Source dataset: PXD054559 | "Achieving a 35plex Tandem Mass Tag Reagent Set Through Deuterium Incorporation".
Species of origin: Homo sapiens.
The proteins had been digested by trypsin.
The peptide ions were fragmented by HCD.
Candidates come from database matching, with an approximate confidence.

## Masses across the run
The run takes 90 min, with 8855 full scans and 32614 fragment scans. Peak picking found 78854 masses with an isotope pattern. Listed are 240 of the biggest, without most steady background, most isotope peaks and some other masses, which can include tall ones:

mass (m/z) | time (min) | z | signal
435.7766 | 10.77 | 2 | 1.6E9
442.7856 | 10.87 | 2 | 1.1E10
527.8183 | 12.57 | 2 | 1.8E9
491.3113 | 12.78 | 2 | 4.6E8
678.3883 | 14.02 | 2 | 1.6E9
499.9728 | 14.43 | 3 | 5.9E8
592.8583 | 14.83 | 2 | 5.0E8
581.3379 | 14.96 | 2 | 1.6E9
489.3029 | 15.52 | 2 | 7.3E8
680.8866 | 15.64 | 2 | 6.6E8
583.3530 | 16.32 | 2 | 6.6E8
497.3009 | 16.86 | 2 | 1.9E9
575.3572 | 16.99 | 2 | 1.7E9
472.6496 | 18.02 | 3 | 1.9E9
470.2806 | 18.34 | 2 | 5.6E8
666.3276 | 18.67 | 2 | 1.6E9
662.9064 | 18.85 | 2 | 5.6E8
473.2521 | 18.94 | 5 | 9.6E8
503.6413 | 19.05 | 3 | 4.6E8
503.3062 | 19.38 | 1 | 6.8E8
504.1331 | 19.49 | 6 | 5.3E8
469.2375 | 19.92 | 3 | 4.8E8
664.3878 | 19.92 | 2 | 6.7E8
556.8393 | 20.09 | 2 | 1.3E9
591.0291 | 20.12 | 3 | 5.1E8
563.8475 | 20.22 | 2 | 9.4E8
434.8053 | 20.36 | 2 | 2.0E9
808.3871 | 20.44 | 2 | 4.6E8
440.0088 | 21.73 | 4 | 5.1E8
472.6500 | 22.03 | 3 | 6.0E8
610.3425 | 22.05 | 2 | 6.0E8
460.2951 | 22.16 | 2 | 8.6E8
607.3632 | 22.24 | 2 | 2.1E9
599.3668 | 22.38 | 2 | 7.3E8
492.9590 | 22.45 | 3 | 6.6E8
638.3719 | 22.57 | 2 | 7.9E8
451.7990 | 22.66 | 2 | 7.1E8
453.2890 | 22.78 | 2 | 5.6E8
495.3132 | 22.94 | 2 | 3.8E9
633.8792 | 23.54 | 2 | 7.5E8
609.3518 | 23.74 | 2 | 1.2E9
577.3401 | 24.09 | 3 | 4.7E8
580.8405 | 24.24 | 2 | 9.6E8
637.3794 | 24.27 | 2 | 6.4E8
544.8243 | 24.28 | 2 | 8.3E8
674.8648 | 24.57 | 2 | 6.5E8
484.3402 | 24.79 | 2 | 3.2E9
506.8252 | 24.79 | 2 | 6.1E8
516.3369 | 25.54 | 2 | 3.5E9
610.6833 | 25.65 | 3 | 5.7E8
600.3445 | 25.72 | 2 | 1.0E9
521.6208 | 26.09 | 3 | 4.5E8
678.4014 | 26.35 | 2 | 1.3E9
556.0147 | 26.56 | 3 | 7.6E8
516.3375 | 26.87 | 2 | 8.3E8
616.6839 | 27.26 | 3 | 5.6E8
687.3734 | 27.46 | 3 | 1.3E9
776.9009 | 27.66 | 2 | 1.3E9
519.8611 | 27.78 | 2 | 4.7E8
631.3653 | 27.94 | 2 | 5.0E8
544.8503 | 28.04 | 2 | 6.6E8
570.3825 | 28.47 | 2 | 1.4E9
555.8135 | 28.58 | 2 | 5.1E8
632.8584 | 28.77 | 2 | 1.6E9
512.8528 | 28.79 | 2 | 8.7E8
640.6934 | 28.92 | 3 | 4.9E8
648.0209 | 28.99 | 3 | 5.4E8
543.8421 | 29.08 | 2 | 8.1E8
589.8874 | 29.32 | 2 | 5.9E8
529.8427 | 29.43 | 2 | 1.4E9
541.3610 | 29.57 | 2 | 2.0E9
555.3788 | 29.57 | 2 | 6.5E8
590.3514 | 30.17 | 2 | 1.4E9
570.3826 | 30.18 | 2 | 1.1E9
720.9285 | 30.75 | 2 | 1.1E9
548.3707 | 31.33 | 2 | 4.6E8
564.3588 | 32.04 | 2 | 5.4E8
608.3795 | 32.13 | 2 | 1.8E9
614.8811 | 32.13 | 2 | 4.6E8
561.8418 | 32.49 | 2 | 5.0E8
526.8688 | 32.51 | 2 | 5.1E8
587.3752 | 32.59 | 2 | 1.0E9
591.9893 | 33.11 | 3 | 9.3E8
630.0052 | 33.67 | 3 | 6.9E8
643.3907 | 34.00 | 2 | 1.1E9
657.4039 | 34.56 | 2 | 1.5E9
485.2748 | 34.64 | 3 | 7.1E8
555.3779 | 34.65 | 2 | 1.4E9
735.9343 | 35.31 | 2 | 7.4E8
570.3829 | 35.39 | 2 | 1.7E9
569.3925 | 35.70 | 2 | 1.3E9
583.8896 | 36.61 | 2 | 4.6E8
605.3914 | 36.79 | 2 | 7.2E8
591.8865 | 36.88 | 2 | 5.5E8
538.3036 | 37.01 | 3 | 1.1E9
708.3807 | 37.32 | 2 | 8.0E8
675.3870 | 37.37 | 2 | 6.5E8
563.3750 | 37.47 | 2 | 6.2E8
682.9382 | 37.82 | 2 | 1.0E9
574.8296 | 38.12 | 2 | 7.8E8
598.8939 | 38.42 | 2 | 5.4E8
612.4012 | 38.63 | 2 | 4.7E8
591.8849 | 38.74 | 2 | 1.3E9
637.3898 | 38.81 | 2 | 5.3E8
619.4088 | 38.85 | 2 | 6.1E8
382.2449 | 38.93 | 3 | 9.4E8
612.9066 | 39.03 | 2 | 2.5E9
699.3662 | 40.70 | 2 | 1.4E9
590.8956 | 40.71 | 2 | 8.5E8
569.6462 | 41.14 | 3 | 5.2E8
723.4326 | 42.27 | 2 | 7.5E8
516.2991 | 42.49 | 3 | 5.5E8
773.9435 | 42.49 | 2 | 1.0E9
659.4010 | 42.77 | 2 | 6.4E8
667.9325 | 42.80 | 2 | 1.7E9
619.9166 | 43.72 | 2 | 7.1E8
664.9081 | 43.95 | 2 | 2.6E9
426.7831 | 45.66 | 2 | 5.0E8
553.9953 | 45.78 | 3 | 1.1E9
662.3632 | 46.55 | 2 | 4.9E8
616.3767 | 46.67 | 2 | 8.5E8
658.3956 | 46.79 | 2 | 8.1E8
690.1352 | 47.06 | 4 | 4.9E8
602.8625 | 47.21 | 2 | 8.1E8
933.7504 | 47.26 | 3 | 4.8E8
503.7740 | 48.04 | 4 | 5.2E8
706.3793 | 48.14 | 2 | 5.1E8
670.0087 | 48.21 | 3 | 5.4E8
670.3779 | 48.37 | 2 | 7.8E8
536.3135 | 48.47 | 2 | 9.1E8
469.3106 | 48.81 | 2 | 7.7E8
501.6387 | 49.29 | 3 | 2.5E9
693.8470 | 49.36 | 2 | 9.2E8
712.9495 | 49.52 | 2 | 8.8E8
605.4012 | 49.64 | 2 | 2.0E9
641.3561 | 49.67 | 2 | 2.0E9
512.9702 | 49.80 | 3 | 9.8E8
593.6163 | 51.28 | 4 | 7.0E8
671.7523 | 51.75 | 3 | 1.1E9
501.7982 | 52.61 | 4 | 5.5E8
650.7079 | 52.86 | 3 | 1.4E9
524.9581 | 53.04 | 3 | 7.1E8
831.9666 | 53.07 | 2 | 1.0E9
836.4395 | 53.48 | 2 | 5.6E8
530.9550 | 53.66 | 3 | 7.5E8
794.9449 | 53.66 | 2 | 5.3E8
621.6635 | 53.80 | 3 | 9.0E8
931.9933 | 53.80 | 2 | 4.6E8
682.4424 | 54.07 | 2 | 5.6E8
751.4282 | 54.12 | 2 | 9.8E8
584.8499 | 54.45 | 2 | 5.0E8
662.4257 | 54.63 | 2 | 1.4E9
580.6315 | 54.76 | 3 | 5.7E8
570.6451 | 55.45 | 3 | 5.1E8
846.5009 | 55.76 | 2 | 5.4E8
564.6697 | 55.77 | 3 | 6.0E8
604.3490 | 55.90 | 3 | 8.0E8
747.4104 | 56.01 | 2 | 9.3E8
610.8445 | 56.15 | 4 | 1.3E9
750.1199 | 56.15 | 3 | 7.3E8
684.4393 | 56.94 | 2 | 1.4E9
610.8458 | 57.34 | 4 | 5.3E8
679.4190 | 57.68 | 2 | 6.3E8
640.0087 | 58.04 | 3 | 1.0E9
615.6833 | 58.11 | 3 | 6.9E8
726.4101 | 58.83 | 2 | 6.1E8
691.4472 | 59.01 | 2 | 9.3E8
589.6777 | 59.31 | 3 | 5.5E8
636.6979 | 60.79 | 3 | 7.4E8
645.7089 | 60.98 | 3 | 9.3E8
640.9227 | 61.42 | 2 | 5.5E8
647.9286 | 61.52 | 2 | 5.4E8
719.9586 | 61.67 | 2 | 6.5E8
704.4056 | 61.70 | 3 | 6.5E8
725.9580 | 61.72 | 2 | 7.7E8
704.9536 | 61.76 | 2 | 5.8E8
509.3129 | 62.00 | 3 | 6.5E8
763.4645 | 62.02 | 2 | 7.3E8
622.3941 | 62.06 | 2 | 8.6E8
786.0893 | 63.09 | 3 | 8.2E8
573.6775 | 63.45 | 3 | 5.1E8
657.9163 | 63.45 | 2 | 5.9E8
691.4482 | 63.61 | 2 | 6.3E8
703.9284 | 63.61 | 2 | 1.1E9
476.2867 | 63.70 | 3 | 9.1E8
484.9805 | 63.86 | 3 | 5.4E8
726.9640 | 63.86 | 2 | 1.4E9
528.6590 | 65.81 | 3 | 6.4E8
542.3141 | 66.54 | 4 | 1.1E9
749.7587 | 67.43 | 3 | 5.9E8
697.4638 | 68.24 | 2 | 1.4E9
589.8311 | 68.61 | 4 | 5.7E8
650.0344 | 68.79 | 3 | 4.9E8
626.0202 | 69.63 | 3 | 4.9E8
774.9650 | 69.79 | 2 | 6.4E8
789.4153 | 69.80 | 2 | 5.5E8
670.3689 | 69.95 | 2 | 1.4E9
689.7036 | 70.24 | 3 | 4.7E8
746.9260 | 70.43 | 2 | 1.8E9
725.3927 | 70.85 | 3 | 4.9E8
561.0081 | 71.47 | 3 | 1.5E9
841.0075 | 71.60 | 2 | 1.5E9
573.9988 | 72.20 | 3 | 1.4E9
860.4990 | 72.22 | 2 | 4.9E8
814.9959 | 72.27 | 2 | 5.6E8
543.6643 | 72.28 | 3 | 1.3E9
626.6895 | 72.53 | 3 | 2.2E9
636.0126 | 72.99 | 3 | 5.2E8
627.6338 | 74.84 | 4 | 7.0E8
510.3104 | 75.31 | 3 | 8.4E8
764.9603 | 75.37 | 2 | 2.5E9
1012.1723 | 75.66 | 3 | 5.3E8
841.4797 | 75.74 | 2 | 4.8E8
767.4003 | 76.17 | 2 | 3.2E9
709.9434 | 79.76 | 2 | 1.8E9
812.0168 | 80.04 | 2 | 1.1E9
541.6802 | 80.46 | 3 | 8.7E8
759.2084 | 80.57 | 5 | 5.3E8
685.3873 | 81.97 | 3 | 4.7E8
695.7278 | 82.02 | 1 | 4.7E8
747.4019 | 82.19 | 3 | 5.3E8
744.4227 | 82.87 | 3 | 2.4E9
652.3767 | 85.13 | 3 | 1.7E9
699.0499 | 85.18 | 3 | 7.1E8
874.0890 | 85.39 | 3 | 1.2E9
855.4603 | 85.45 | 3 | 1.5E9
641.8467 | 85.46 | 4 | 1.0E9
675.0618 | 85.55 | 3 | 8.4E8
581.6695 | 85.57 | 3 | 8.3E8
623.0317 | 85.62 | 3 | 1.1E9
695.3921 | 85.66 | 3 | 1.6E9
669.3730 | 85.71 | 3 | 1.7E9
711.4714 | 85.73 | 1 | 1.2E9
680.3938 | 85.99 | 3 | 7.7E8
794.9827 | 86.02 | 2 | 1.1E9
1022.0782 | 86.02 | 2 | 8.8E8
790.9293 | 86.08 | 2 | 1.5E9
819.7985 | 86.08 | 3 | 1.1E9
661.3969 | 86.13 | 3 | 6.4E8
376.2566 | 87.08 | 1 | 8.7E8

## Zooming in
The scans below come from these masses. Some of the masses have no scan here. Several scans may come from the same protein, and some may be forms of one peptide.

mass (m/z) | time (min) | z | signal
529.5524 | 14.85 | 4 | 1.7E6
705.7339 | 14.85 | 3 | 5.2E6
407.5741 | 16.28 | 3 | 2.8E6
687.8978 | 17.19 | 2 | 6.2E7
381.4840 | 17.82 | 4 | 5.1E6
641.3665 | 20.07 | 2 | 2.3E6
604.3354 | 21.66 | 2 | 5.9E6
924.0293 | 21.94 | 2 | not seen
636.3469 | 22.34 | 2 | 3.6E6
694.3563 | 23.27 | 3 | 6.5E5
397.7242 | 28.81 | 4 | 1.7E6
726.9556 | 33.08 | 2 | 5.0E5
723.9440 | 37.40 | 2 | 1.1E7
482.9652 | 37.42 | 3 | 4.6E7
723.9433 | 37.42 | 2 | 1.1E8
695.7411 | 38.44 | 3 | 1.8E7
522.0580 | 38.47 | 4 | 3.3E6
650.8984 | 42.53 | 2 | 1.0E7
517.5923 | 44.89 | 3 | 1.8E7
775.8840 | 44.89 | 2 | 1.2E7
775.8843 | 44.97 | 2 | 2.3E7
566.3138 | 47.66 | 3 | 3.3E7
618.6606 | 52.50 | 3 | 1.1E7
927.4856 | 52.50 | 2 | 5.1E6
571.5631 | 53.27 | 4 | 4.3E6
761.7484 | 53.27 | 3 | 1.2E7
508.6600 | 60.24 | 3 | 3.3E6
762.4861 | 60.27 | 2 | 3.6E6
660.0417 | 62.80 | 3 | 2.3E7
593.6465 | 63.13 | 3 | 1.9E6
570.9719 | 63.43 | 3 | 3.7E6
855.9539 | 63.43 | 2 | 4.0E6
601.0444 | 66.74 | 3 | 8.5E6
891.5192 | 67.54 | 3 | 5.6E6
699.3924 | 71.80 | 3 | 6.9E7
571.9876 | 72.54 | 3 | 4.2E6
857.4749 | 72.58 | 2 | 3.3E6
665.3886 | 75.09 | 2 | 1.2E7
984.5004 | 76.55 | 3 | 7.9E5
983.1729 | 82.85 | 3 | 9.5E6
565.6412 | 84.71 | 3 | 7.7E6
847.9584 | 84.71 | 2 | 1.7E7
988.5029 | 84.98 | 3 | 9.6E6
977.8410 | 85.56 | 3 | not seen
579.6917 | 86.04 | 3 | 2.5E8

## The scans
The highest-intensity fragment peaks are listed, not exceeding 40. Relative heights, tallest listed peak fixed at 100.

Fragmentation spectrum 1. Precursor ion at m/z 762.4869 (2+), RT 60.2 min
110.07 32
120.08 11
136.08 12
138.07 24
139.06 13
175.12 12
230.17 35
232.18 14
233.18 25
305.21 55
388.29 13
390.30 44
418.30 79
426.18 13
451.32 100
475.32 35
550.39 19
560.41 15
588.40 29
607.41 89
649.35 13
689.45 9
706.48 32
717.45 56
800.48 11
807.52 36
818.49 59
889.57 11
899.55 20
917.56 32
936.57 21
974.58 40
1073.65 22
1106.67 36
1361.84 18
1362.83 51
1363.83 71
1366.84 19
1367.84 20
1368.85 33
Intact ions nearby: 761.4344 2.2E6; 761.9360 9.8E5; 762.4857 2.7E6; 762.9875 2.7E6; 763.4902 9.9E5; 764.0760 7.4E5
Hits:
- [TMTpro]-IGLETVGVK[TMTpro] (secure, 99%)
Assigned peaks: whole tag 305.21, a1 390.30, b1 418.30, y1 451.32, b2 475.32, y2 550.39, a3 560.41, b3 588.40, y3 607.41, y4-NH3 689.45, y4 706.48, b4 717.45, b5-H2O 800.48, y5 807.52, b5 818.49, a6 889.57, b6-H2O 899.55, b6 917.56, y6 936.57, b7 974.58, b8 1073.65, y8 1106.67

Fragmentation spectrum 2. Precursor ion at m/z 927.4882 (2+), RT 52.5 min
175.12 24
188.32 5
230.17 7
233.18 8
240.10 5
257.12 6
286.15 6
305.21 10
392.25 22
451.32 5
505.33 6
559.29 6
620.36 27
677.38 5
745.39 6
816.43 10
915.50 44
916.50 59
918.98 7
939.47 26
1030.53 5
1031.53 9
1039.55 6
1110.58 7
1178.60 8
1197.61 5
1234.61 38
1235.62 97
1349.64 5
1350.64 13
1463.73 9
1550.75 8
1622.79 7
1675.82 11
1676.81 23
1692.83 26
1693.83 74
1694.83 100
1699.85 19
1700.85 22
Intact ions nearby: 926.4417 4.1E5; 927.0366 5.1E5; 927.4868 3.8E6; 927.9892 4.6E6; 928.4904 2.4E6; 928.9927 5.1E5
Hits:
- [TMTpro]-SLDGFDVASVQQQR (secure, 99%)
Assigned peaks: y1 175.12, y2-NH3 286.15, whole tag 305.21, b1 392.25, b2 505.33, y4 559.29, b3 620.36, b4 677.38, y6 745.39, y7 816.43, y8 915.50, precursor-NH3^2+ 918.98, b6 939.47, y9 1030.53, b9-H2O 1178.60, y11 1234.61, y12 1349.64

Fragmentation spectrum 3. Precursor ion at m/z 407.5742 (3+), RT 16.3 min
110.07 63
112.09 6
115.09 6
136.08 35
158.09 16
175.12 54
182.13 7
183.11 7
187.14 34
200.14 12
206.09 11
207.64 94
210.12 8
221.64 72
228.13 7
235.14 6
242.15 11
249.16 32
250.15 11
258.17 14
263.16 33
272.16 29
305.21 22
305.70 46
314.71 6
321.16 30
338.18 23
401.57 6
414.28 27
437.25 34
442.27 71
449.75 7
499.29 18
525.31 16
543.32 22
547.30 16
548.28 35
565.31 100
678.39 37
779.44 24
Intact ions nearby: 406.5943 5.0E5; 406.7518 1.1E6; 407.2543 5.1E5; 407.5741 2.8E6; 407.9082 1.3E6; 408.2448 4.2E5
Hits:
- [TMTpro]-HTIQVYR (secure, 99%)
Assigned peaks: imm H 110.07, imm R-NH3 112.09, imm Y 136.08, y1-NH3 158.09, y1 175.12, int. QV-CO 200.14, b1^2+ 221.64, int. QV 228.13, int. IQ 242.15, b2-H2O^2+ 263.16, b2^2+ 272.16, whole tag 305.21, y2-NH3 321.16, y2 338.18, precursor-H2O^3+ 401.57, a1 414.28, y3 437.25, b1 442.27, b2-H2O 525.31, b2 543.32, y4-H2O 547.30, y4-NH3 548.28, y4 565.31, y5 678.39, y6 779.44

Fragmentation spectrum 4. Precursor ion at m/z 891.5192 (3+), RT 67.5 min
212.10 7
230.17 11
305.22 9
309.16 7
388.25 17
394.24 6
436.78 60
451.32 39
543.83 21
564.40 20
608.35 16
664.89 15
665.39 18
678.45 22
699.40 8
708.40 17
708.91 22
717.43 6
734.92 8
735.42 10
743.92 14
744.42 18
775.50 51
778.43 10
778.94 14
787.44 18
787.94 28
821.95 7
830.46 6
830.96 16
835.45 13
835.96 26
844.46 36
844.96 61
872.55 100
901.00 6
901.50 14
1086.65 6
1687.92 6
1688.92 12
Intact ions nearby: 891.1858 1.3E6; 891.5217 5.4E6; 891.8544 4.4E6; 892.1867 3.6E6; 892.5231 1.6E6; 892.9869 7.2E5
Hits:
- [TMTpro]-SK[TMTpro]FDELSASNLPPNLK[TMTpro] (secure, 99%)
Assigned peaks: int. PN 212.10, whole tag 305.22, int. PPN 309.16, y4^2+ 388.25, y5^2+ 436.78, y1 451.32, b4^2+ 543.83, y2 564.40, b5^2+ 608.35, b6^2+ 664.89, b6^2+ iso1 665.39, y3 678.45, b7-H2O^2+ 699.40, b7^2+ 708.40, b7^2+ iso1 708.91, b8-H2O^2+ 734.92, b8-NH3^2+ 735.42, b8^2+ 743.92, b8^2+ iso1 744.42, y4 775.50, b9-H2O^2+ 778.43, b9-H2O^2+ iso1 778.94, b9^2+ 787.44, b9^2+ iso1 787.94, b10-H2O^2+ 835.45, b10^2+ 844.46, b10^2+ iso1 844.96, y5 872.55, b11^2+ 901.00, b4 1086.65, b10 1687.92, b10 iso1 1688.92

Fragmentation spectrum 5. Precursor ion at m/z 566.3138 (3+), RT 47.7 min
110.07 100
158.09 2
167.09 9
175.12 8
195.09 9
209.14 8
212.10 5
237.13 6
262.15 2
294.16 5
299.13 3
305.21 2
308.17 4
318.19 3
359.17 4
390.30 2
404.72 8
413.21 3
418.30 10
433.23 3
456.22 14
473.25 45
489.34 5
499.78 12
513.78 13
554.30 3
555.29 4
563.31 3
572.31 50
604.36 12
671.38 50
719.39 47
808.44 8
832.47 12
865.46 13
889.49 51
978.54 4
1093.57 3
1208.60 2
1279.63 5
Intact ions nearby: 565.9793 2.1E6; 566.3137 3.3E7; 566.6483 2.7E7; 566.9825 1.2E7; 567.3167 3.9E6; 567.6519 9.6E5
Hits:
- [TMTpro]-LADDLGHVVPNSR (secure, 99%)
Assigned peaks: imm H 110.07, y1-NH3 158.09, int. GH-CO 167.09, y1 175.12, int. GH 195.09, int. HV-CO 209.14, int. PN 212.10, int. HV 237.13, y2 262.15, int. GHV 294.16, int. PNS 299.13, whole tag 305.21, int. LGH 308.17, y3-NH3 359.17, a1 390.30, y7^2+ 404.72, b1 418.30, y8^2+ 433.23, y4-NH3 456.22, y4 473.25, b2 489.34, b7^2+ 513.78, y5-H2O 554.30, y5-NH3 555.29, b8^2+ 563.31, y5 572.31, b3 604.36, y6 671.38, b4 719.39, y7 808.44, b5 832.47, y8 865.46, b6 889.49, y9 978.54, y10 1093.57, y11 1208.60, y12 1279.63

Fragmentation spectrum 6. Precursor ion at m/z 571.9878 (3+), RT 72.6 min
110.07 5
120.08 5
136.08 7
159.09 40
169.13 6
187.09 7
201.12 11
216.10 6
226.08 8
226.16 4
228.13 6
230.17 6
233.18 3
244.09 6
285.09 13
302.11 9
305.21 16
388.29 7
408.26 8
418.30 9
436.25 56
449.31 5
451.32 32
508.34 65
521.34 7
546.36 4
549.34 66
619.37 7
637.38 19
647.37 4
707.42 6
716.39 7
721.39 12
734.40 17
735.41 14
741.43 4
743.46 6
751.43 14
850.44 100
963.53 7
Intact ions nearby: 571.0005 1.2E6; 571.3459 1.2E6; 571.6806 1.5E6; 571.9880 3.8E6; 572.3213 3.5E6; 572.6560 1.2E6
Hits:
- [TMTpro]-MLWDLNEGK[TMTpro] (secure, 99%)
Assigned peaks: imm W 159.09, int. NE-CO 216.10, int. NE-H2O 226.08, y1^2+ 226.16, int. LN 228.13, int. NE 244.09, int. WD 302.11, whole tag 305.21, a1 408.26, b1 436.25, y1 451.32, y2 508.34, a2 521.34, b2 549.34, y3-H2O 619.37, y3 637.38, a3 707.42, y4-NH3 734.40, b3 735.41, y4 751.43, b4 850.44, b5 963.53

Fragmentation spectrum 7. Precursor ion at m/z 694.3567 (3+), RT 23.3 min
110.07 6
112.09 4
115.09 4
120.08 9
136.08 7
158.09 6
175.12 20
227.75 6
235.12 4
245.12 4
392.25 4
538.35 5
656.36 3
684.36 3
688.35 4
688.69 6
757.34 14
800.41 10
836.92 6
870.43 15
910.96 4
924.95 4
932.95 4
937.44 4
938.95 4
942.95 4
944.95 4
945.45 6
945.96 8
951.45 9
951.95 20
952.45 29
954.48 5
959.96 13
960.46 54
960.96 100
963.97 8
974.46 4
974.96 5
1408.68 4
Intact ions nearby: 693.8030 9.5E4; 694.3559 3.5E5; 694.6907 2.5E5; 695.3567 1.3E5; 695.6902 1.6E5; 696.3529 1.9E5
Hits:
- [TMTpro]-SYTSGPGSR[Methyl]ISSSSFSR (probable, 85%)
Assigned peaks: imm R-NH3 112.09, imm F 120.08, imm Y 136.08, y1-NH3 158.09, y1 175.12, y2-NH3 245.12, b1 392.25, b3 656.36, precursor-H2O^3+ 688.35, precursor-NH3^3+ 688.69, y7 757.34, b5 800.41, b14^2+ 836.92, y8 870.43, b16-NH3^2+ 945.45, b16-NH3^2+ iso1 945.96, b7 954.48, y14-NH3 1408.68

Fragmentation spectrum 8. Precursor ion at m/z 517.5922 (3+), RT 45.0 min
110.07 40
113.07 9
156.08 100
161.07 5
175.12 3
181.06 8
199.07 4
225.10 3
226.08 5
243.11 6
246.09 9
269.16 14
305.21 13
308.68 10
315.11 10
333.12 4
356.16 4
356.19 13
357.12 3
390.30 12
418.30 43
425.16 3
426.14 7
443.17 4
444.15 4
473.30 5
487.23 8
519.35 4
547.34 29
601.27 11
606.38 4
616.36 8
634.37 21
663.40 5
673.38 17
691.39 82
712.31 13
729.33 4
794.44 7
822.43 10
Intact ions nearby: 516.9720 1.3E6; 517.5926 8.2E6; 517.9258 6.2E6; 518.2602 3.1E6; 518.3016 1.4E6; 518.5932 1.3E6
Hits:
- [TMTpro]-LESGMQNMSIH (secure, 99%)
Assigned peaks: imm H 110.07, y1 156.08, int. QN 243.11, int. NM 246.09, y2 269.16, whole tag 305.21, int. NMS-H2O 315.11, int. NMS 333.12, y6-H2O^2+ 356.16, y3 356.19, a1 390.30, b1 418.30, y4 487.23, a2 519.35, b2 547.34, y5 601.27, a3 606.38, b3-H2O 616.36, b3 634.37, a4 663.40, b4-H2O 673.38, b4 691.39, y6-NH3 712.31, y6 729.33, a5 794.44, b5 822.43

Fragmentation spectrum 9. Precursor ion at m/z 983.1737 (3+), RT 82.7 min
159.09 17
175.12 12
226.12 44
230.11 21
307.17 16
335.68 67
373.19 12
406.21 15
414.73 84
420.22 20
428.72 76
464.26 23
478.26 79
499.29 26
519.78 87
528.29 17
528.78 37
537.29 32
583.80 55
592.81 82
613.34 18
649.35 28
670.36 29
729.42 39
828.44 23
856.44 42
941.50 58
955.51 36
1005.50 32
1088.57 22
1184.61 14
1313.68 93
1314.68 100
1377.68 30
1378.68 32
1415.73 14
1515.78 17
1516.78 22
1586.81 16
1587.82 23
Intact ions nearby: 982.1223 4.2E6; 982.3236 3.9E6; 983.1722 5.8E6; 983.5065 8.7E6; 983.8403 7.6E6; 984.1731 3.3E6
Hits:
- [TMTpro]-GHNGWVTQIATTPQFPDM[Oxidation]ILSASR (secure, 99%)
Assigned peaks: imm W 159.09, y1 175.12, int. PQ 226.12, int. TQ 230.11, b3^2+ 307.17, b4^2+ 335.68, int. PQF 373.19, y4 420.22, b5^2+ 428.72, b6^2+ 478.26, b2 499.29, b7-H2O^2+ 519.78, b7^2+ 528.78, b8-H2O^2+ 583.80, b8^2+ 592.81, b3 613.34, b9^2+ 649.35, b4 670.36, y7-CH4SO 729.42, a5 828.44, b5 856.44, y9-CH4SO 941.50, b6 955.51, y9 1005.50, y10-CH4SO 1088.57, b8 1184.61, y12-CH4SO 1313.68, y12-CH4SO iso1 1314.68, y12 1377.68, b23-NH3^2+ 1378.68, y14-CH4SO 1515.78, y14-CH4SO iso1 1516.78, y15-CH4SO 1586.81, y15-CH4SO iso1 1587.82

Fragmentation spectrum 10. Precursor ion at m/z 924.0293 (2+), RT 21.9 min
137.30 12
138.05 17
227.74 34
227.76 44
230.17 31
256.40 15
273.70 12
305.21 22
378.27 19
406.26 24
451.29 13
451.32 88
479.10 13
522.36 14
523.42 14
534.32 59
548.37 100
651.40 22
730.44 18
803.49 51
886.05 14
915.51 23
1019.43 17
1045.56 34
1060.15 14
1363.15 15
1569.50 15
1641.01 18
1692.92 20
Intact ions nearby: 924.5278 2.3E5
Hits:
- [TMTpro]-TQPVQGEPSAPK[TMTpro] (probable, 95%)
Assigned peaks: whole tag 305.21, a1 378.27, b1 406.26, y1 451.32, b2 534.32, y2 548.37, b4 730.44, y5 803.49, b6 915.51

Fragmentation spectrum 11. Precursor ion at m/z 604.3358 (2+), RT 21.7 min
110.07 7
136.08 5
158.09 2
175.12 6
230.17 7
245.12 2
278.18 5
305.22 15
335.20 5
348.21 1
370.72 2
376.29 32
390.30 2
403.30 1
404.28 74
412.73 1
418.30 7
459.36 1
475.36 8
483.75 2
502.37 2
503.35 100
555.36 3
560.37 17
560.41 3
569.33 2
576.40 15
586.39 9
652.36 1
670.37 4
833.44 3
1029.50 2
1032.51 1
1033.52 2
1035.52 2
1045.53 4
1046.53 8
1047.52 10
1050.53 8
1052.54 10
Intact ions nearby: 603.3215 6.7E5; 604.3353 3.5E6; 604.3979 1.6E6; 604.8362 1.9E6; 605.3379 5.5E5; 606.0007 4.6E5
Hits:
- [TMTpro]-TYTYISR (probable, 90%)
Assigned peaks: imm Y 136.08, y1-NH3 158.09, y1 175.12, y2-NH3 245.12, whole tag 305.22, b2 569.33, b3-H2O 652.36, b3 670.37, b4 833.44

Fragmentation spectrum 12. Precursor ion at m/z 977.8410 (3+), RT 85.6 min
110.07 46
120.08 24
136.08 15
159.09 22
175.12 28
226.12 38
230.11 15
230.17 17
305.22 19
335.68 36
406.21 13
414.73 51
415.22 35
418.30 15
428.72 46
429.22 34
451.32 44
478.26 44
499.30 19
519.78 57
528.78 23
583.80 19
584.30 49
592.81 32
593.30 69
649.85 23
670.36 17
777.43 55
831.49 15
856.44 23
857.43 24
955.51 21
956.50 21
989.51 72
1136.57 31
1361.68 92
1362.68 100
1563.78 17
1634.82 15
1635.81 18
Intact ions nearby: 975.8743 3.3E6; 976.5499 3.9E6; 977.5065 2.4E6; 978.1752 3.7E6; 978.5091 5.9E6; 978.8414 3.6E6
Compared with scan 9, the neutral mass is about 16.00 Da lighter. The peaks in common include scan 9's b4^2+, b5, b5^2+, b6, b6^2+, b7^2+, b8^2+ and y1. Moved by the same mass: that scan's y9 to 989.51, y12 to 1361.68.
Hits:
- [TMTpro]-GHNGWVTQIATTPQFPDMILSASR (secure, 99%)
Assigned peaks: imm H 110.07, imm F 120.08, imm W 159.09, y1 175.12, int. PQ 226.12, int. TQ 230.11, whole tag 305.22, b4^2+ 335.68, b5^2+ 428.72, b6^2+ 478.26, b2 499.30, b7-H2O^2+ 519.78, b7^2+ 528.78, b8-H2O^2+ 583.80, b8-NH3^2+ 584.30, b8^2+ 592.81, b4 670.36, y7 777.43, b5 856.44, y23^3+ 857.43, b6 955.51, y9 989.51, y10 1136.57, y12 1361.68, y12 iso1 1362.68, y14 1563.78, y15 1634.82, y15 iso1 1635.81

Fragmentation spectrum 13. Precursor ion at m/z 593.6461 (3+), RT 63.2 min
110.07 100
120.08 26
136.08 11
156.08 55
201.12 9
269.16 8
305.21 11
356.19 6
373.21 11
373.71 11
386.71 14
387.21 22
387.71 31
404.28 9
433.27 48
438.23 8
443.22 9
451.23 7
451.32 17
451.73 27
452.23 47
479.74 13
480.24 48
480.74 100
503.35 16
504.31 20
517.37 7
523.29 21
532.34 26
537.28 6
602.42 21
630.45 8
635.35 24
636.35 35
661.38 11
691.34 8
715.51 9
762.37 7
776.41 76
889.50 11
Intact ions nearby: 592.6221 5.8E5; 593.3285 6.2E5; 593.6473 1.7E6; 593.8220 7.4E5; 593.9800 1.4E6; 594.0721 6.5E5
Hits:
- [TMTpro]-QVEDLQATFSSIH (secure, 99%)
Assigned peaks: imm H 110.07, imm F 120.08, y1 156.08, int. SI 201.12, y2 269.16, whole tag 305.21, y3 356.19, b1 433.27, y4 443.22, b2 532.34, b3 661.38, y6 691.34, y7 762.37, b4 776.41, b5 889.50

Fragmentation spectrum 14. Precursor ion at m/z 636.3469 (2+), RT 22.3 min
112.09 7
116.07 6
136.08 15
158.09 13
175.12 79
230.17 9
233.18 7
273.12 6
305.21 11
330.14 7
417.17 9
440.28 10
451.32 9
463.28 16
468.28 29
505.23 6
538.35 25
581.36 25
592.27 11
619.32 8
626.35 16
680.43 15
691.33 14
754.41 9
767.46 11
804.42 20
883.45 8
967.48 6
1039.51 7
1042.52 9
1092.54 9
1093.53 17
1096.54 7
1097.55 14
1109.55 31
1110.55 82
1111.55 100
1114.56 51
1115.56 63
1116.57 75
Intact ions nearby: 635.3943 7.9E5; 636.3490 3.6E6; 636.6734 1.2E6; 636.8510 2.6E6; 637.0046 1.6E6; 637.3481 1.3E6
Hits:
- [TMTpro]-YIVSASGDR (secure, 99%)
Assigned peaks: imm R-NH3 112.09, imm Y 136.08, y1-NH3 158.09, y1 175.12, y2-NH3 273.12, whole tag 305.21, y3-NH3 330.14, y4-NH3 417.17, a1 440.28, b1 468.28, y5 505.23, b2 581.36, y6 592.27, b3 680.43, y7 691.33, b4 767.46, y8 804.42

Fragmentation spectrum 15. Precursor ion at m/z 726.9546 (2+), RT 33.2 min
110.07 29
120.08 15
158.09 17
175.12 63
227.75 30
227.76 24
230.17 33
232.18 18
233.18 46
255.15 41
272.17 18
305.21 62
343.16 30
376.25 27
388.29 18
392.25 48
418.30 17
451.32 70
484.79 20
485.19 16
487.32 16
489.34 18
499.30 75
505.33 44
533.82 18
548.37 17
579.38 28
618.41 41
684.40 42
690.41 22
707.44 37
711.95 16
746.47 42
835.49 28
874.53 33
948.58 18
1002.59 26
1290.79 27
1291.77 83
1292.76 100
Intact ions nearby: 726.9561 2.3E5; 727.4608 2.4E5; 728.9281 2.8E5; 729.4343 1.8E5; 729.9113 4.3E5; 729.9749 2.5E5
Hits:
- [TMTpro]-SLLQQQK[TMTpro] (secure, 99%)
Assigned peaks: whole tag 305.21, b1 392.25, y1 451.32, b2-H2O 487.32, b2 505.33, y2 579.38, b3 618.41, y3-NH3 690.41, y3 707.44, b4 746.47, y4 835.49, b5 874.53, y5 948.58, b6 1002.59

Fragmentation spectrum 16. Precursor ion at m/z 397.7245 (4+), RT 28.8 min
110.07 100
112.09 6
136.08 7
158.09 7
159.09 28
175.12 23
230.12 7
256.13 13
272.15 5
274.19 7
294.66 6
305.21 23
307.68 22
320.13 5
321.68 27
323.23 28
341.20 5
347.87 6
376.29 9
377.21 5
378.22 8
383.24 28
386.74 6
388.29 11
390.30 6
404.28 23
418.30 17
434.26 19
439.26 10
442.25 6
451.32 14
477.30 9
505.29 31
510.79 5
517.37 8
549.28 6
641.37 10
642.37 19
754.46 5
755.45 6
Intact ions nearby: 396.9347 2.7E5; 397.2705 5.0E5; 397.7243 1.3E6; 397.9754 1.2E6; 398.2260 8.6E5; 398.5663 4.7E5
Hits:
- [TMTpro]-VWDLQAALDPR (uncertain, 45%)
- [TMTpro]-ESAAPEALSPRR (outside chance, 10%)
Assigned peaks, taking the likeliest candidate: imm R-NH3 112.09, y1-NH3 158.09, imm W 159.09, y1 175.12, whole tag 305.21, y6^2+ 321.68, a1 376.29, y7-NH3^2+ 377.21, b1 404.28, y8^2+ 442.25, y6 642.37

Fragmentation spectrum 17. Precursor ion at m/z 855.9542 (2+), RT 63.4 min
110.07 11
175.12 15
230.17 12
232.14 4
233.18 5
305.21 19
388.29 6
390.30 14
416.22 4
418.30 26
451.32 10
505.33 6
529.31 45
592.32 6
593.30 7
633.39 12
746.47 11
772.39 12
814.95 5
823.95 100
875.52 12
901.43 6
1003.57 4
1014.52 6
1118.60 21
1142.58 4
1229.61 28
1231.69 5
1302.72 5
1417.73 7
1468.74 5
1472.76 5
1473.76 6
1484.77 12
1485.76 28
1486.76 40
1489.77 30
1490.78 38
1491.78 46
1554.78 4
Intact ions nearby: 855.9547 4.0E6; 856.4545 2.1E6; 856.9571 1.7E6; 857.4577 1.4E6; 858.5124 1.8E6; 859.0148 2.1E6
Hits:
- [TMTpro]-ISQLEQDLASM[Oxidation]R (secure, 99%)
Assigned peaks: y1 175.12, whole tag 305.21, a1 390.30, y4-CH4SO 416.22, b1 418.30, b2 505.33, y5-CH4SO 529.31, y5 593.30, b3 633.39, b4 746.47, y7-CH4SO 772.39, precursor-CH4SO^2+ 823.95, b5 875.52, y8-CH4SO 901.43, b6 1003.57, y9-CH4SO 1014.52, b7 1118.60, y10-CH4SO 1142.58, y11-CH4SO 1229.61, b8 1231.69, b9 1302.72

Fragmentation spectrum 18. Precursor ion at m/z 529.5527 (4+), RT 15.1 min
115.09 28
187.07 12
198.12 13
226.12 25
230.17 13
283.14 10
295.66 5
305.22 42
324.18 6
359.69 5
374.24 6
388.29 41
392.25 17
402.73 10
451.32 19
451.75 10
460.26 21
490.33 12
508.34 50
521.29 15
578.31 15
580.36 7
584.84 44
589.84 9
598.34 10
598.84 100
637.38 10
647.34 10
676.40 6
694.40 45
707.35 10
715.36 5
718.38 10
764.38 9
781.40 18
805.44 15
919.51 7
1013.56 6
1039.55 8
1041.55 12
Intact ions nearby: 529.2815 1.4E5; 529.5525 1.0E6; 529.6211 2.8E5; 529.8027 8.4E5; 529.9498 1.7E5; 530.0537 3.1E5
Hits:
- [TMTpro]-SEGEGK[TMTpro]PQGEGK[TMTpro] (secure, 99%)
Assigned peaks: int. EG 187.07, int. PQ-CO 198.12, int. PQ 226.12, int. PQG 283.14, whole tag 305.22, b1 392.25, y5-H2O^2+ 402.73, y1 451.32, y6-NH3^2+ 451.75, y6^2+ 460.26, y2-H2O 490.33, y2 508.34, b2 521.29, b3 578.31, b6-H2O^2+ 589.84, b6^2+ 598.84, y3 637.38, y4-H2O 676.40, y4 694.40, b4 707.35, b5 764.38, y5-NH3 805.44, y6 919.51

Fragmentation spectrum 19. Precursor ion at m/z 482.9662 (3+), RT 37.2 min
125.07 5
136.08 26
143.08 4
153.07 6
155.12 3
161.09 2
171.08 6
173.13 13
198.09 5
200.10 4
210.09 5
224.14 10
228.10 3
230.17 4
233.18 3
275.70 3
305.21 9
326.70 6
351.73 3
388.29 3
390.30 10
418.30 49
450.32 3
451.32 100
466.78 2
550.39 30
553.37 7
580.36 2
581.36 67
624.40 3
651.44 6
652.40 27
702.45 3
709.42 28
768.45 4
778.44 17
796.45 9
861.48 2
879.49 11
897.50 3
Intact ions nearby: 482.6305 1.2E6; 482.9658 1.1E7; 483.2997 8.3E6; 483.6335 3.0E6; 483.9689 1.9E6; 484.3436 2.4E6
Hits:
- [TMTpro]-LYAGSTVK[TMTpro] (secure, 99%)
Assigned peaks: imm Y 136.08, y2^2+ 275.70, whole tag 305.21, a1 390.30, b1 418.30, y1 451.32, y2 550.39, a2 553.37, b2 581.36, a3 624.40, y3 651.44, b3 652.40, b4 709.42, a5 768.45, b5-H2O 778.44, b5 796.45, b6-H2O 879.49, b6 897.50

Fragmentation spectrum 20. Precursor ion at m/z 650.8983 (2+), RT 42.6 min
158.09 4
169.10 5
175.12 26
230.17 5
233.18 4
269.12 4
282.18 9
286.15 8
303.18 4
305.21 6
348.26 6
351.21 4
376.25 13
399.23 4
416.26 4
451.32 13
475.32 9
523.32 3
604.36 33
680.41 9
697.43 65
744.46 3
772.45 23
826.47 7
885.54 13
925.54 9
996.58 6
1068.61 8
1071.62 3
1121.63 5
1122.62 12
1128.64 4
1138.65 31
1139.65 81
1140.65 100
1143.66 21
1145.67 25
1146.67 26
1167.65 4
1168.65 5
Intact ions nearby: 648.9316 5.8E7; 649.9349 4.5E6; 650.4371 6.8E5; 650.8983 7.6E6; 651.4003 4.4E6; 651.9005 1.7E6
Hits:
- [TMTpro]-AVEPALLQR (secure, 99%)
Assigned peaks: y1-NH3 158.09, y1 175.12, int. PAL 282.18, y2-NH3 286.15, y2 303.18, whole tag 305.21, a1 348.26, b1 376.25, y3-NH3 399.23, y3 416.26, b2 475.32, int. PALLQ 523.32, b3 604.36, y6-NH3 680.41, y6 697.43, a5 744.46, b5 772.45, y7 826.47, b6 885.54, y8 925.54

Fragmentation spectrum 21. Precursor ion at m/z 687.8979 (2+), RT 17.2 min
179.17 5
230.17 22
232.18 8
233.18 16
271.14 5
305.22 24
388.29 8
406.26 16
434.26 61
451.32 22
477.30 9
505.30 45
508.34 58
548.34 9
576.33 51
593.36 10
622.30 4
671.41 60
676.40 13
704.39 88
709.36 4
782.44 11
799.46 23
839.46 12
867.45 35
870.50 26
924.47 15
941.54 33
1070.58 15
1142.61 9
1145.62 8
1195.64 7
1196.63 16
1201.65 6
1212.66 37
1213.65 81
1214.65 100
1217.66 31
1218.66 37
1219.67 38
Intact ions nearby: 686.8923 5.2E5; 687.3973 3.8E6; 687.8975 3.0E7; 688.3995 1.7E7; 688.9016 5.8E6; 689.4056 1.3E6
Hits:
- [TMTpro]-EAAQYGK[TMTpro] (secure, 99%)
Assigned peaks: int. AAQ 271.14, whole tag 305.22, a1 406.26, b1 434.26, y1 451.32, a2 477.30, b2 505.30, y2 508.34, a3 548.34, b3 576.33, y3 671.41, a4 676.40, b4 704.39, y4-NH3 782.44, y4 799.46, a5 839.46, b5 867.45, y5 870.50, b6 924.47, y6 941.54

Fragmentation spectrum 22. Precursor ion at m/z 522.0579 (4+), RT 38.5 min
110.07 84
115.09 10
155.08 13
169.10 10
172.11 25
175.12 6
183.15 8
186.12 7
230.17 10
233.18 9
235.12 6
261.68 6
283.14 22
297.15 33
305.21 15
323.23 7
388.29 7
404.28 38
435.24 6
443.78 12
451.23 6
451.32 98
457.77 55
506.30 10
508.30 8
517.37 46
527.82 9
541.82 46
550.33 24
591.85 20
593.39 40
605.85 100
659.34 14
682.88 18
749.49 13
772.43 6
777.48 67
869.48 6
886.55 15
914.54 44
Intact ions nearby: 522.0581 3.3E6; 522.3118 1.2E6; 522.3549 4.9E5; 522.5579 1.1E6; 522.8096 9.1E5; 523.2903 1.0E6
Hits:
- [TMTpro]-VLPYHPAQPGQAAK[TMTpro] (secure, 99%)
Assigned peaks: imm H 110.07, int. PG 155.08, int. PA 169.10, int. HP 235.12, y2^2+ 261.68, int. QPG 283.14, int. PAQ 297.15, whole tag 305.21, b1 404.28, int. PAQPG 451.23, y1 451.32, b5^2+ 457.77, b6^2+ 506.30, b2 517.37, b7^2+ 541.82, y3 593.39, b8^2+ 605.85, b10^2+ 682.88, a4 749.49, b4 777.48, a5 886.55, b5 914.54

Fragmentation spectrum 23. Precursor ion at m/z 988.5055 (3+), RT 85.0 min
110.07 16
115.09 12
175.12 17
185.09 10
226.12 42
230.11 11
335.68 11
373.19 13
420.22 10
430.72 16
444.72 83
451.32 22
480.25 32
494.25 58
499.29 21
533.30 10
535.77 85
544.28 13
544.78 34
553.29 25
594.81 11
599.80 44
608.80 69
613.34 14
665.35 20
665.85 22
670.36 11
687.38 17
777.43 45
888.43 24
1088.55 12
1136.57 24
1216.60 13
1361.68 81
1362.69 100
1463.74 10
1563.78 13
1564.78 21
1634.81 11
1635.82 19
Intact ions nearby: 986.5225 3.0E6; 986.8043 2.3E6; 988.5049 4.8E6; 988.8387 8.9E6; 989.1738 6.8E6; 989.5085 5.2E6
Compared with scan 12, this peptide measures about 31.99 Da heavier. The peaks in common include scan 12's b4, b4^2+, y1, y7, y10, y12, y14 and y15. Moved by the same mass, divided by the ion's charge: that scan's b5 to 888.43, b5^2+ to 444.72, b6^2+ to 494.25, b7^2+ to 544.78, b8^2+ to 608.80.
Hits:
- [TMTpro]-GHNGW[Dioxidation]VTQIATTPQFPDMILSASR (probable, 90%)
Assigned peaks: imm H 110.07, y1 175.12, int. PQ 226.12, int. TQ 230.11, b4^2+ 335.68, int. PQF 373.19, y4 420.22, b5^2+ 444.72, b6^2+ 494.25, b2 499.29, y5 533.30, b7-H2O^2+ 535.77, b7^2+ 544.78, b8-H2O^2+ 599.80, b8^2+ 608.80, b3 613.34, b9^2+ 665.35, b9^2+ iso1 665.85, b4 670.36, y7 777.43, b5 888.43, b7 1088.55, y10 1136.57, b8 1216.60, y12 1361.68, y12 iso1 1362.69, y14 1563.78, y14 iso1 1564.78, y15 1634.81, y15 iso1 1635.82

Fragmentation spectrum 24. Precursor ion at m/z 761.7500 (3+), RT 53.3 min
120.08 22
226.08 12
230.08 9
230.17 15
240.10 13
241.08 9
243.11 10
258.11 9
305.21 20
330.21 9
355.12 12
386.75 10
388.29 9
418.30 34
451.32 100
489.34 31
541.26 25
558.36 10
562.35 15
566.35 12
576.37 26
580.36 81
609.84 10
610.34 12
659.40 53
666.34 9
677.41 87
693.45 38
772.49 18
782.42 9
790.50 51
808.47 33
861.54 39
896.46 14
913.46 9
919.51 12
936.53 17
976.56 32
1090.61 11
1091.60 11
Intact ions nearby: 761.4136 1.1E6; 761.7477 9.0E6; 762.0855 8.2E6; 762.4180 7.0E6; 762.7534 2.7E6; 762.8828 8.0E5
Hits:
- [TMTpro]-LASTIADNQEQDLEK[TMTpro] (secure, 99%)
Assigned peaks: int. DN 230.08, int. QE-H2O 240.10, int. NQ 243.11, int. QE 258.11, whole tag 305.21, b1 418.30, y1 451.32, b2 489.34, b3-H2O 558.36, y2-H2O 562.35, b3 576.37, y2 580.36, b4-H2O 659.40, b4 677.41, y3 693.45, b5-H2O 772.49, b5 790.50, y4 808.47, b6 861.54, y5-NH3 919.51, y5 936.53, b7 976.56, b8 1090.61, b8 iso1 1091.60

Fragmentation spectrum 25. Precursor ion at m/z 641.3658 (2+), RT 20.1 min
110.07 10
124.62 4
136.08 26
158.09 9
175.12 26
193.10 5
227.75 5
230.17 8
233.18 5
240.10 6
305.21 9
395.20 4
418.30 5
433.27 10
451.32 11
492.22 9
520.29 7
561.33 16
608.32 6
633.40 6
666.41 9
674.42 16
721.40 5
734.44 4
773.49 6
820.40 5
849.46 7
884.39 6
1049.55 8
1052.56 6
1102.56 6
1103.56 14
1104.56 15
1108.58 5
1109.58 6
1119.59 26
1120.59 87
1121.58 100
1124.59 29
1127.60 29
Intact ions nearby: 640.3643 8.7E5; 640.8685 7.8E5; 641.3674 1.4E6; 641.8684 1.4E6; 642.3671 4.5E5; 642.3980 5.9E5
Hits:
- [TMTpro]-QQLVNGYR (secure, 99%)
Assigned peaks: imm Y 136.08, y1-NH3 158.09, y1 175.12, whole tag 305.21, y3 395.20, b1 433.27, y4-NH3 492.22, b2 561.33, y5 608.32, b3 674.42, y6 721.40, b4 773.49, y7 849.46

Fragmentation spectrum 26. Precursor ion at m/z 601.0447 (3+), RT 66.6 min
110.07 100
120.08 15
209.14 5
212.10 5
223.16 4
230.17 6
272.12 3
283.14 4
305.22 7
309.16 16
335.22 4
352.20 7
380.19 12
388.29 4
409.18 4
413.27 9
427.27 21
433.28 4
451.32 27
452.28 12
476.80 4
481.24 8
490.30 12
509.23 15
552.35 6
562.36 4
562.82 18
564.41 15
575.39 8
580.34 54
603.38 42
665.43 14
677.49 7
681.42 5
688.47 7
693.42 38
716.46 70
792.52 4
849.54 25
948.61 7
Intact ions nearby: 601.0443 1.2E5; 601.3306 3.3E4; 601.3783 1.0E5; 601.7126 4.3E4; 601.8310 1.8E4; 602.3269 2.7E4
Hits:
- [TMTpro]-QGLLHVGDIIK[TMTpro] (secure, 99%)
Assigned peaks: imm H 110.07, int. VGD 272.12, whole tag 305.22, int. HVGD 409.18, b5^2+ 427.27, b1 433.28, y1 451.32, b6^2+ 476.80, b2 490.30, b8^2+ 562.82, y2 564.41, a3 575.39, b3 603.38, y3 677.49, a4 688.47, b4 716.46, y4 792.52, y5 849.54, y6 948.61

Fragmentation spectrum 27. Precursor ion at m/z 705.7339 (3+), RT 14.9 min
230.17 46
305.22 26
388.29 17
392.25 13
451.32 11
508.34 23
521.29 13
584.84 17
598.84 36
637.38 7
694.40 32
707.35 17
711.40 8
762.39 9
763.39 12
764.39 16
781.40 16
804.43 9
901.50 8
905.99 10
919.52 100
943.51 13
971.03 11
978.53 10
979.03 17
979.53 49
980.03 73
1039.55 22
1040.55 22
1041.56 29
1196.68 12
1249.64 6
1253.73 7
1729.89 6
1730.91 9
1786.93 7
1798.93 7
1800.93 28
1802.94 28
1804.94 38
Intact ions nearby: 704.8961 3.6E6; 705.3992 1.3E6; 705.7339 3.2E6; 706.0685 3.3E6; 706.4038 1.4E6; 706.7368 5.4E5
The same neutral mass as scan 18, in a different charge state and at about the same time. Shared peaks include that scan's b2, b4, b6^2+, y1, y2, y3, y4 and y6.
Hits:
- [TMTpro]-SEGEGK[TMTpro]PQGEGK[TMTpro] (secure, 99%)
Assigned peaks: whole tag 305.22, b1 392.25, y1 451.32, y2 508.34, b2 521.29, b6^2+ 598.84, y3 637.38, y4 694.40, b4 707.35, b8^2+ 711.40, b10^2+ 804.43, y6-H2O 901.50, y6 919.52, b6 1196.68

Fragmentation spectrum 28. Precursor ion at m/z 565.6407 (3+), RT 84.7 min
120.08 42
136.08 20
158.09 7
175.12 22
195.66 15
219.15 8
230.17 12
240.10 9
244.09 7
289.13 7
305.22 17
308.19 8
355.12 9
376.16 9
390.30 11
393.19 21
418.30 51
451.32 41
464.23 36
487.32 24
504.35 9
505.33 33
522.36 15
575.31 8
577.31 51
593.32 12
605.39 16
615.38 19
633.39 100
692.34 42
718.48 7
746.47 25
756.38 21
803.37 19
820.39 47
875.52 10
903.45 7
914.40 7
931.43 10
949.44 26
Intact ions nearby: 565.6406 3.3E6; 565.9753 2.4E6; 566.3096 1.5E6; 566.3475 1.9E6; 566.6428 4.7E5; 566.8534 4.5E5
Against scan 17, this peptide measures about 15.99 Da lighter. The peaks in common include that scan's b1, b2, b3, b4 and y1. Shifted by that mass: scan 17's y5 to 577.31.
Hits:
- [TMTpro]-ISQLEQDLASMR (secure, 99%)
Assigned peaks: y1-NH3 158.09, y1 175.12, int. QD 244.09, y2-NH3 289.13, whole tag 305.22, y3-NH3 376.16, a1 390.30, y3 393.19, b1 418.30, y4 464.23, b2-H2O 487.32, b2 505.33, y5 577.31, a3 605.39, b3-H2O 615.38, b3 633.39, y6 692.34, a4 718.48, b4 746.47, y7-NH3 803.37, y7 820.39, y8-H2O 931.43, y8 949.44

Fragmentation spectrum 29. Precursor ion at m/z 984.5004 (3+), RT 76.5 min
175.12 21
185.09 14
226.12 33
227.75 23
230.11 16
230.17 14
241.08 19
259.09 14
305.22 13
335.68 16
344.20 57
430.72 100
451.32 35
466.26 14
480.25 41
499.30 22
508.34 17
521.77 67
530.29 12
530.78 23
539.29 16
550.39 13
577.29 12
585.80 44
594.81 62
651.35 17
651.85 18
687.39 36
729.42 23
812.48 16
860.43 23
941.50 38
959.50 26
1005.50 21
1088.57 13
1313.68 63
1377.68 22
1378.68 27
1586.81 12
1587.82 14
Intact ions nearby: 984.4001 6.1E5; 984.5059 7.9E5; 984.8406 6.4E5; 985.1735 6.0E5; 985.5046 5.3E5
Hits:
- [TMTpro]-GHNGW[Trp->Kynurenin]VTQIATTPQFPDM[Oxidation]ILSASR (uncertain, 40%)
Assigned peaks: y1 175.12, int. PQ 226.12, int. TQ 230.11, whole tag 305.22, b4^2+ 335.68, b5^2+ 430.72, b6^2+ 480.25, b2 499.30, b7-H2O^2+ 521.77, b7^2+ 530.78, b8-H2O^2+ 585.80, b8^2+ 594.81, b9^2+ 651.35, b9^2+ iso1 651.85, y7-CH4SO 729.42, b5 860.43, b6-H2O 941.50, b6 959.50, y9 1005.50, y10-CH4SO 1088.57, y12-CH4SO 1313.68, y12 1377.68, y12 iso1 1378.68, y15-CH4SO 1586.81, y15-CH4SO iso1 1587.82

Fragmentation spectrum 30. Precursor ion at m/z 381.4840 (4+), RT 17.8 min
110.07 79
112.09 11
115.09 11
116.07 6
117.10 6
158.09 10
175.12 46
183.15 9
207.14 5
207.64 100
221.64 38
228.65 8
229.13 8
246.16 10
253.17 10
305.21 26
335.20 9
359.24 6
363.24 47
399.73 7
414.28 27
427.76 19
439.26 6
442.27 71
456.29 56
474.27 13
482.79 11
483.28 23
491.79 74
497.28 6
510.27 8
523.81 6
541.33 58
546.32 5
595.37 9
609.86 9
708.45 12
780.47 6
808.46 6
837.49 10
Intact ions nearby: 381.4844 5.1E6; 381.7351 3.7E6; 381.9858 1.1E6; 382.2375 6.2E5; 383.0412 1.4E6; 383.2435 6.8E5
Hits:
- [TMTpro]-HVQELRPIAR (secure, 99%)
Assigned peaks: imm H 110.07, imm R-NH3 112.09, y1-NH3 158.09, y1 175.12, b1^2+ 221.64, y4^2+ 228.65, y2-NH3 229.13, y2 246.16, whole tag 305.21, b3^2+ 335.20, y3 359.24, y6^2+ 363.24, b4^2+ 399.73, a1 414.28, y7^2+ 427.76, y4-NH3 439.26, b1 442.27, y4 456.29, y8-H2O^2+ 482.79, y8-NH3^2+ 483.28, y8^2+ 491.79, y9^2+ 541.33, y5-NH3 595.37, y6-NH3 708.45, y7-NH3 837.49

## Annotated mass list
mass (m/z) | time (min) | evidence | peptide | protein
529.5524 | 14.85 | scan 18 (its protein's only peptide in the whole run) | [TMTpro]-SEGEGK[TMTpro]PQGEGK[TMTpro] | TCEAL3 (or a close relative) (rests on one peptide)
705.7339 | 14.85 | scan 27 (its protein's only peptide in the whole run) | [TMTpro]-SEGEGK[TMTpro]PQGEGK[TMTpro] | TCEAL3 (or a close relative) (rests on one peptide)
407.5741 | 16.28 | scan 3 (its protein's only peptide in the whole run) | [TMTpro]-HTIQVYR | OTULIN (rests on one peptide)
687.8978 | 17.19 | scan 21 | [TMTpro]-EAAQYGK[TMTpro] | TXNRD1
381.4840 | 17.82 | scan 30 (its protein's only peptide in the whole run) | [TMTpro]-HVQELRPIAR | SSH3 (rests on one peptide)
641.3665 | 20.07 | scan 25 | [TMTpro]-QQLVNGYR | CHPF
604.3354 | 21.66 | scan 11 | [TMTpro]-TYTYISR | FBXW11 (or a close relative)
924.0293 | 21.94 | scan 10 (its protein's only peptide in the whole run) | [TMTpro]-TQPVQGEPSAPK[TMTpro] | NCAM1 (rests on one peptide)
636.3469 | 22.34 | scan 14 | [TMTpro]-YIVSASGDR | FBXW11 (or a close relative)
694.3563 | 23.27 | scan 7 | [TMTpro]-SYTSGPGSR[Methyl]ISSSSFSR | KRT8 (or a close relative)
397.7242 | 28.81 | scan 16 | [TMTpro]-VWDLQAALDPR (only a guess) | FBXW11, if the peptide is right
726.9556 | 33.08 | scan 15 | [TMTpro]-SLLQQQK[TMTpro] | KRT8 (or a close relative)
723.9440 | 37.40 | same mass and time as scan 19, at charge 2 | [TMTpro]-LYAGSTVK[TMTpro] | TXNRD1
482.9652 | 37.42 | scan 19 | [TMTpro]-LYAGSTVK[TMTpro] | TXNRD1
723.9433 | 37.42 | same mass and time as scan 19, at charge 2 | [TMTpro]-LYAGSTVK[TMTpro] | TXNRD1
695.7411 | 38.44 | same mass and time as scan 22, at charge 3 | [TMTpro]-VLPYHPAQPGQAAK[TMTpro] | CHPF
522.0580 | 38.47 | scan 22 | [TMTpro]-VLPYHPAQPGQAAK[TMTpro] | CHPF
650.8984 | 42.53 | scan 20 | [TMTpro]-AVEPALLQR | CHPF
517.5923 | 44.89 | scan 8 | [TMTpro]-LESGMQNMSIH | KRT8 (or a close relative)
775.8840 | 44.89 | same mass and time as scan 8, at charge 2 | [TMTpro]-LESGMQNMSIH | KRT8 (or a close relative)
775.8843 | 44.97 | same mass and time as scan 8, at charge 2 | [TMTpro]-LESGMQNMSIH | KRT8 (or a close relative)
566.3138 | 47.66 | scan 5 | [TMTpro]-LADDLGHVVPNSR | MRPL50
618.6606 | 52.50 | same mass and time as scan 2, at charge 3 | [TMTpro]-SLDGFDVASVQQQR | PLIN3
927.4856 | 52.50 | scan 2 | [TMTpro]-SLDGFDVASVQQQR | PLIN3
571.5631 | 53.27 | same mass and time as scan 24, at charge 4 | [TMTpro]-LASTIADNQEQDLEK[TMTpro] | SPAG5
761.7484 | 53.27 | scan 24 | [TMTpro]-LASTIADNQEQDLEK[TMTpro] | SPAG5
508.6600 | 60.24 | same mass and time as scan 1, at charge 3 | [TMTpro]-IGLETVGVK[TMTpro] | TXNRD1
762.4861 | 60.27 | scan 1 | [TMTpro]-IGLETVGVK[TMTpro] | TXNRD1
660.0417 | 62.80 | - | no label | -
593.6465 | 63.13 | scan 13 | [TMTpro]-QVEDLQATFSSIH | PLIN3
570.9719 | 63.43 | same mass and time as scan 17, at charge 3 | [TMTpro]-ISQLEQDLASM[Oxidation]R | SPAG5
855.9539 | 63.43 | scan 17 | [TMTpro]-ISQLEQDLASM[Oxidation]R | SPAG5
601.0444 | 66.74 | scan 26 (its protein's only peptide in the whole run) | [TMTpro]-QGLLHVGDIIK[TMTpro] | PALS2 (or a close relative) (rests on one peptide)
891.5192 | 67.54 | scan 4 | [TMTpro]-SK[TMTpro]FDELSASNLPPNLK[TMTpro] | MRPL50
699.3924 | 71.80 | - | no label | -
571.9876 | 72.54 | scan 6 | [TMTpro]-MLWDLNEGK[TMTpro] | RACK1
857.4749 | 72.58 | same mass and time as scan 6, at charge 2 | [TMTpro]-MLWDLNEGK[TMTpro] | RACK1
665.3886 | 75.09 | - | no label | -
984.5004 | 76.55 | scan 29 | [TMTpro]-GHNGW[Trp->Kynurenin]VTQIATTPQFPDM[Oxidation]ILSASR (only a guess) | RACK1, if the peptide is right
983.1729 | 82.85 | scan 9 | [TMTpro]-GHNGWVTQIATTPQFPDM[Oxidation]ILSASR | RACK1
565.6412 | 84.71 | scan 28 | [TMTpro]-ISQLEQDLASMR | SPAG5
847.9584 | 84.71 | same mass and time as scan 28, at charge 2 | [TMTpro]-ISQLEQDLASMR | SPAG5
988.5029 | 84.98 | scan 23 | [TMTpro]-GHNGW[Dioxidation]VTQIATTPQFPDMILSASR | RACK1
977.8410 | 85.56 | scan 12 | [TMTpro]-GHNGWVTQIATTPQFPDMILSASR | RACK1
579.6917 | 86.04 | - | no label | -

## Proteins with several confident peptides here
- Scans 1, 19 and 21: 3 peptides of Thioredoxin reductase 1, cytoplasmic (TXNRD1, Q16881). These scans cover residues 180-186, 450-458 and 507-514 of its 649 residues.
- Scans 2 and 13: 2 peptides of Perilipin-3 (PLIN3, O60664). These scans cover residues 217-230 and 365-377 of its 434 residues.
- Scans 4 and 5: 2 peptides of Large ribosomal subunit protein mL50 (MRPL50, Q8N5N7). These scans cover residues 104-116 and 138-153 of its 158 residues.
- Scans 6, 9, 12 and 23: 2 peptides of Small ribosomal subunit protein RACK1 (RACK1, P63244). These scans cover residues 13-36 and 217-225 of its 317 residues. Scan 29 may belong here too.
- Scans 7, 8 and 15: 3 peptides of Keratin, type II cytoskeletal 8 (KRT8, P05787). These scans cover residues 24-40, 124-130 and 402-412 of its 483 residues.
- Scans 11 and 14: 2 peptides of F-box/WD repeat-containing protein 11 (FBXW11, Q9UKB1). These scans cover residues 375-383 and 536-542 of its 542 residues. Each could also come from a close relative. Scan 16 may belong here too.
- Scans 17, 24 and 28: 2 peptides of Sperm-associated antigen 5 (SPAG5, Q96R06). These scans cover residues 596-607 and 852-866 of its 1193 residues.
- Scans 20, 22 and 25: 3 peptides of Chondroitin sulfate synthase 2 (CHPF, Q8IZ52). These scans cover residues 88-101, 446-453 and 722-730 of its 775 residues.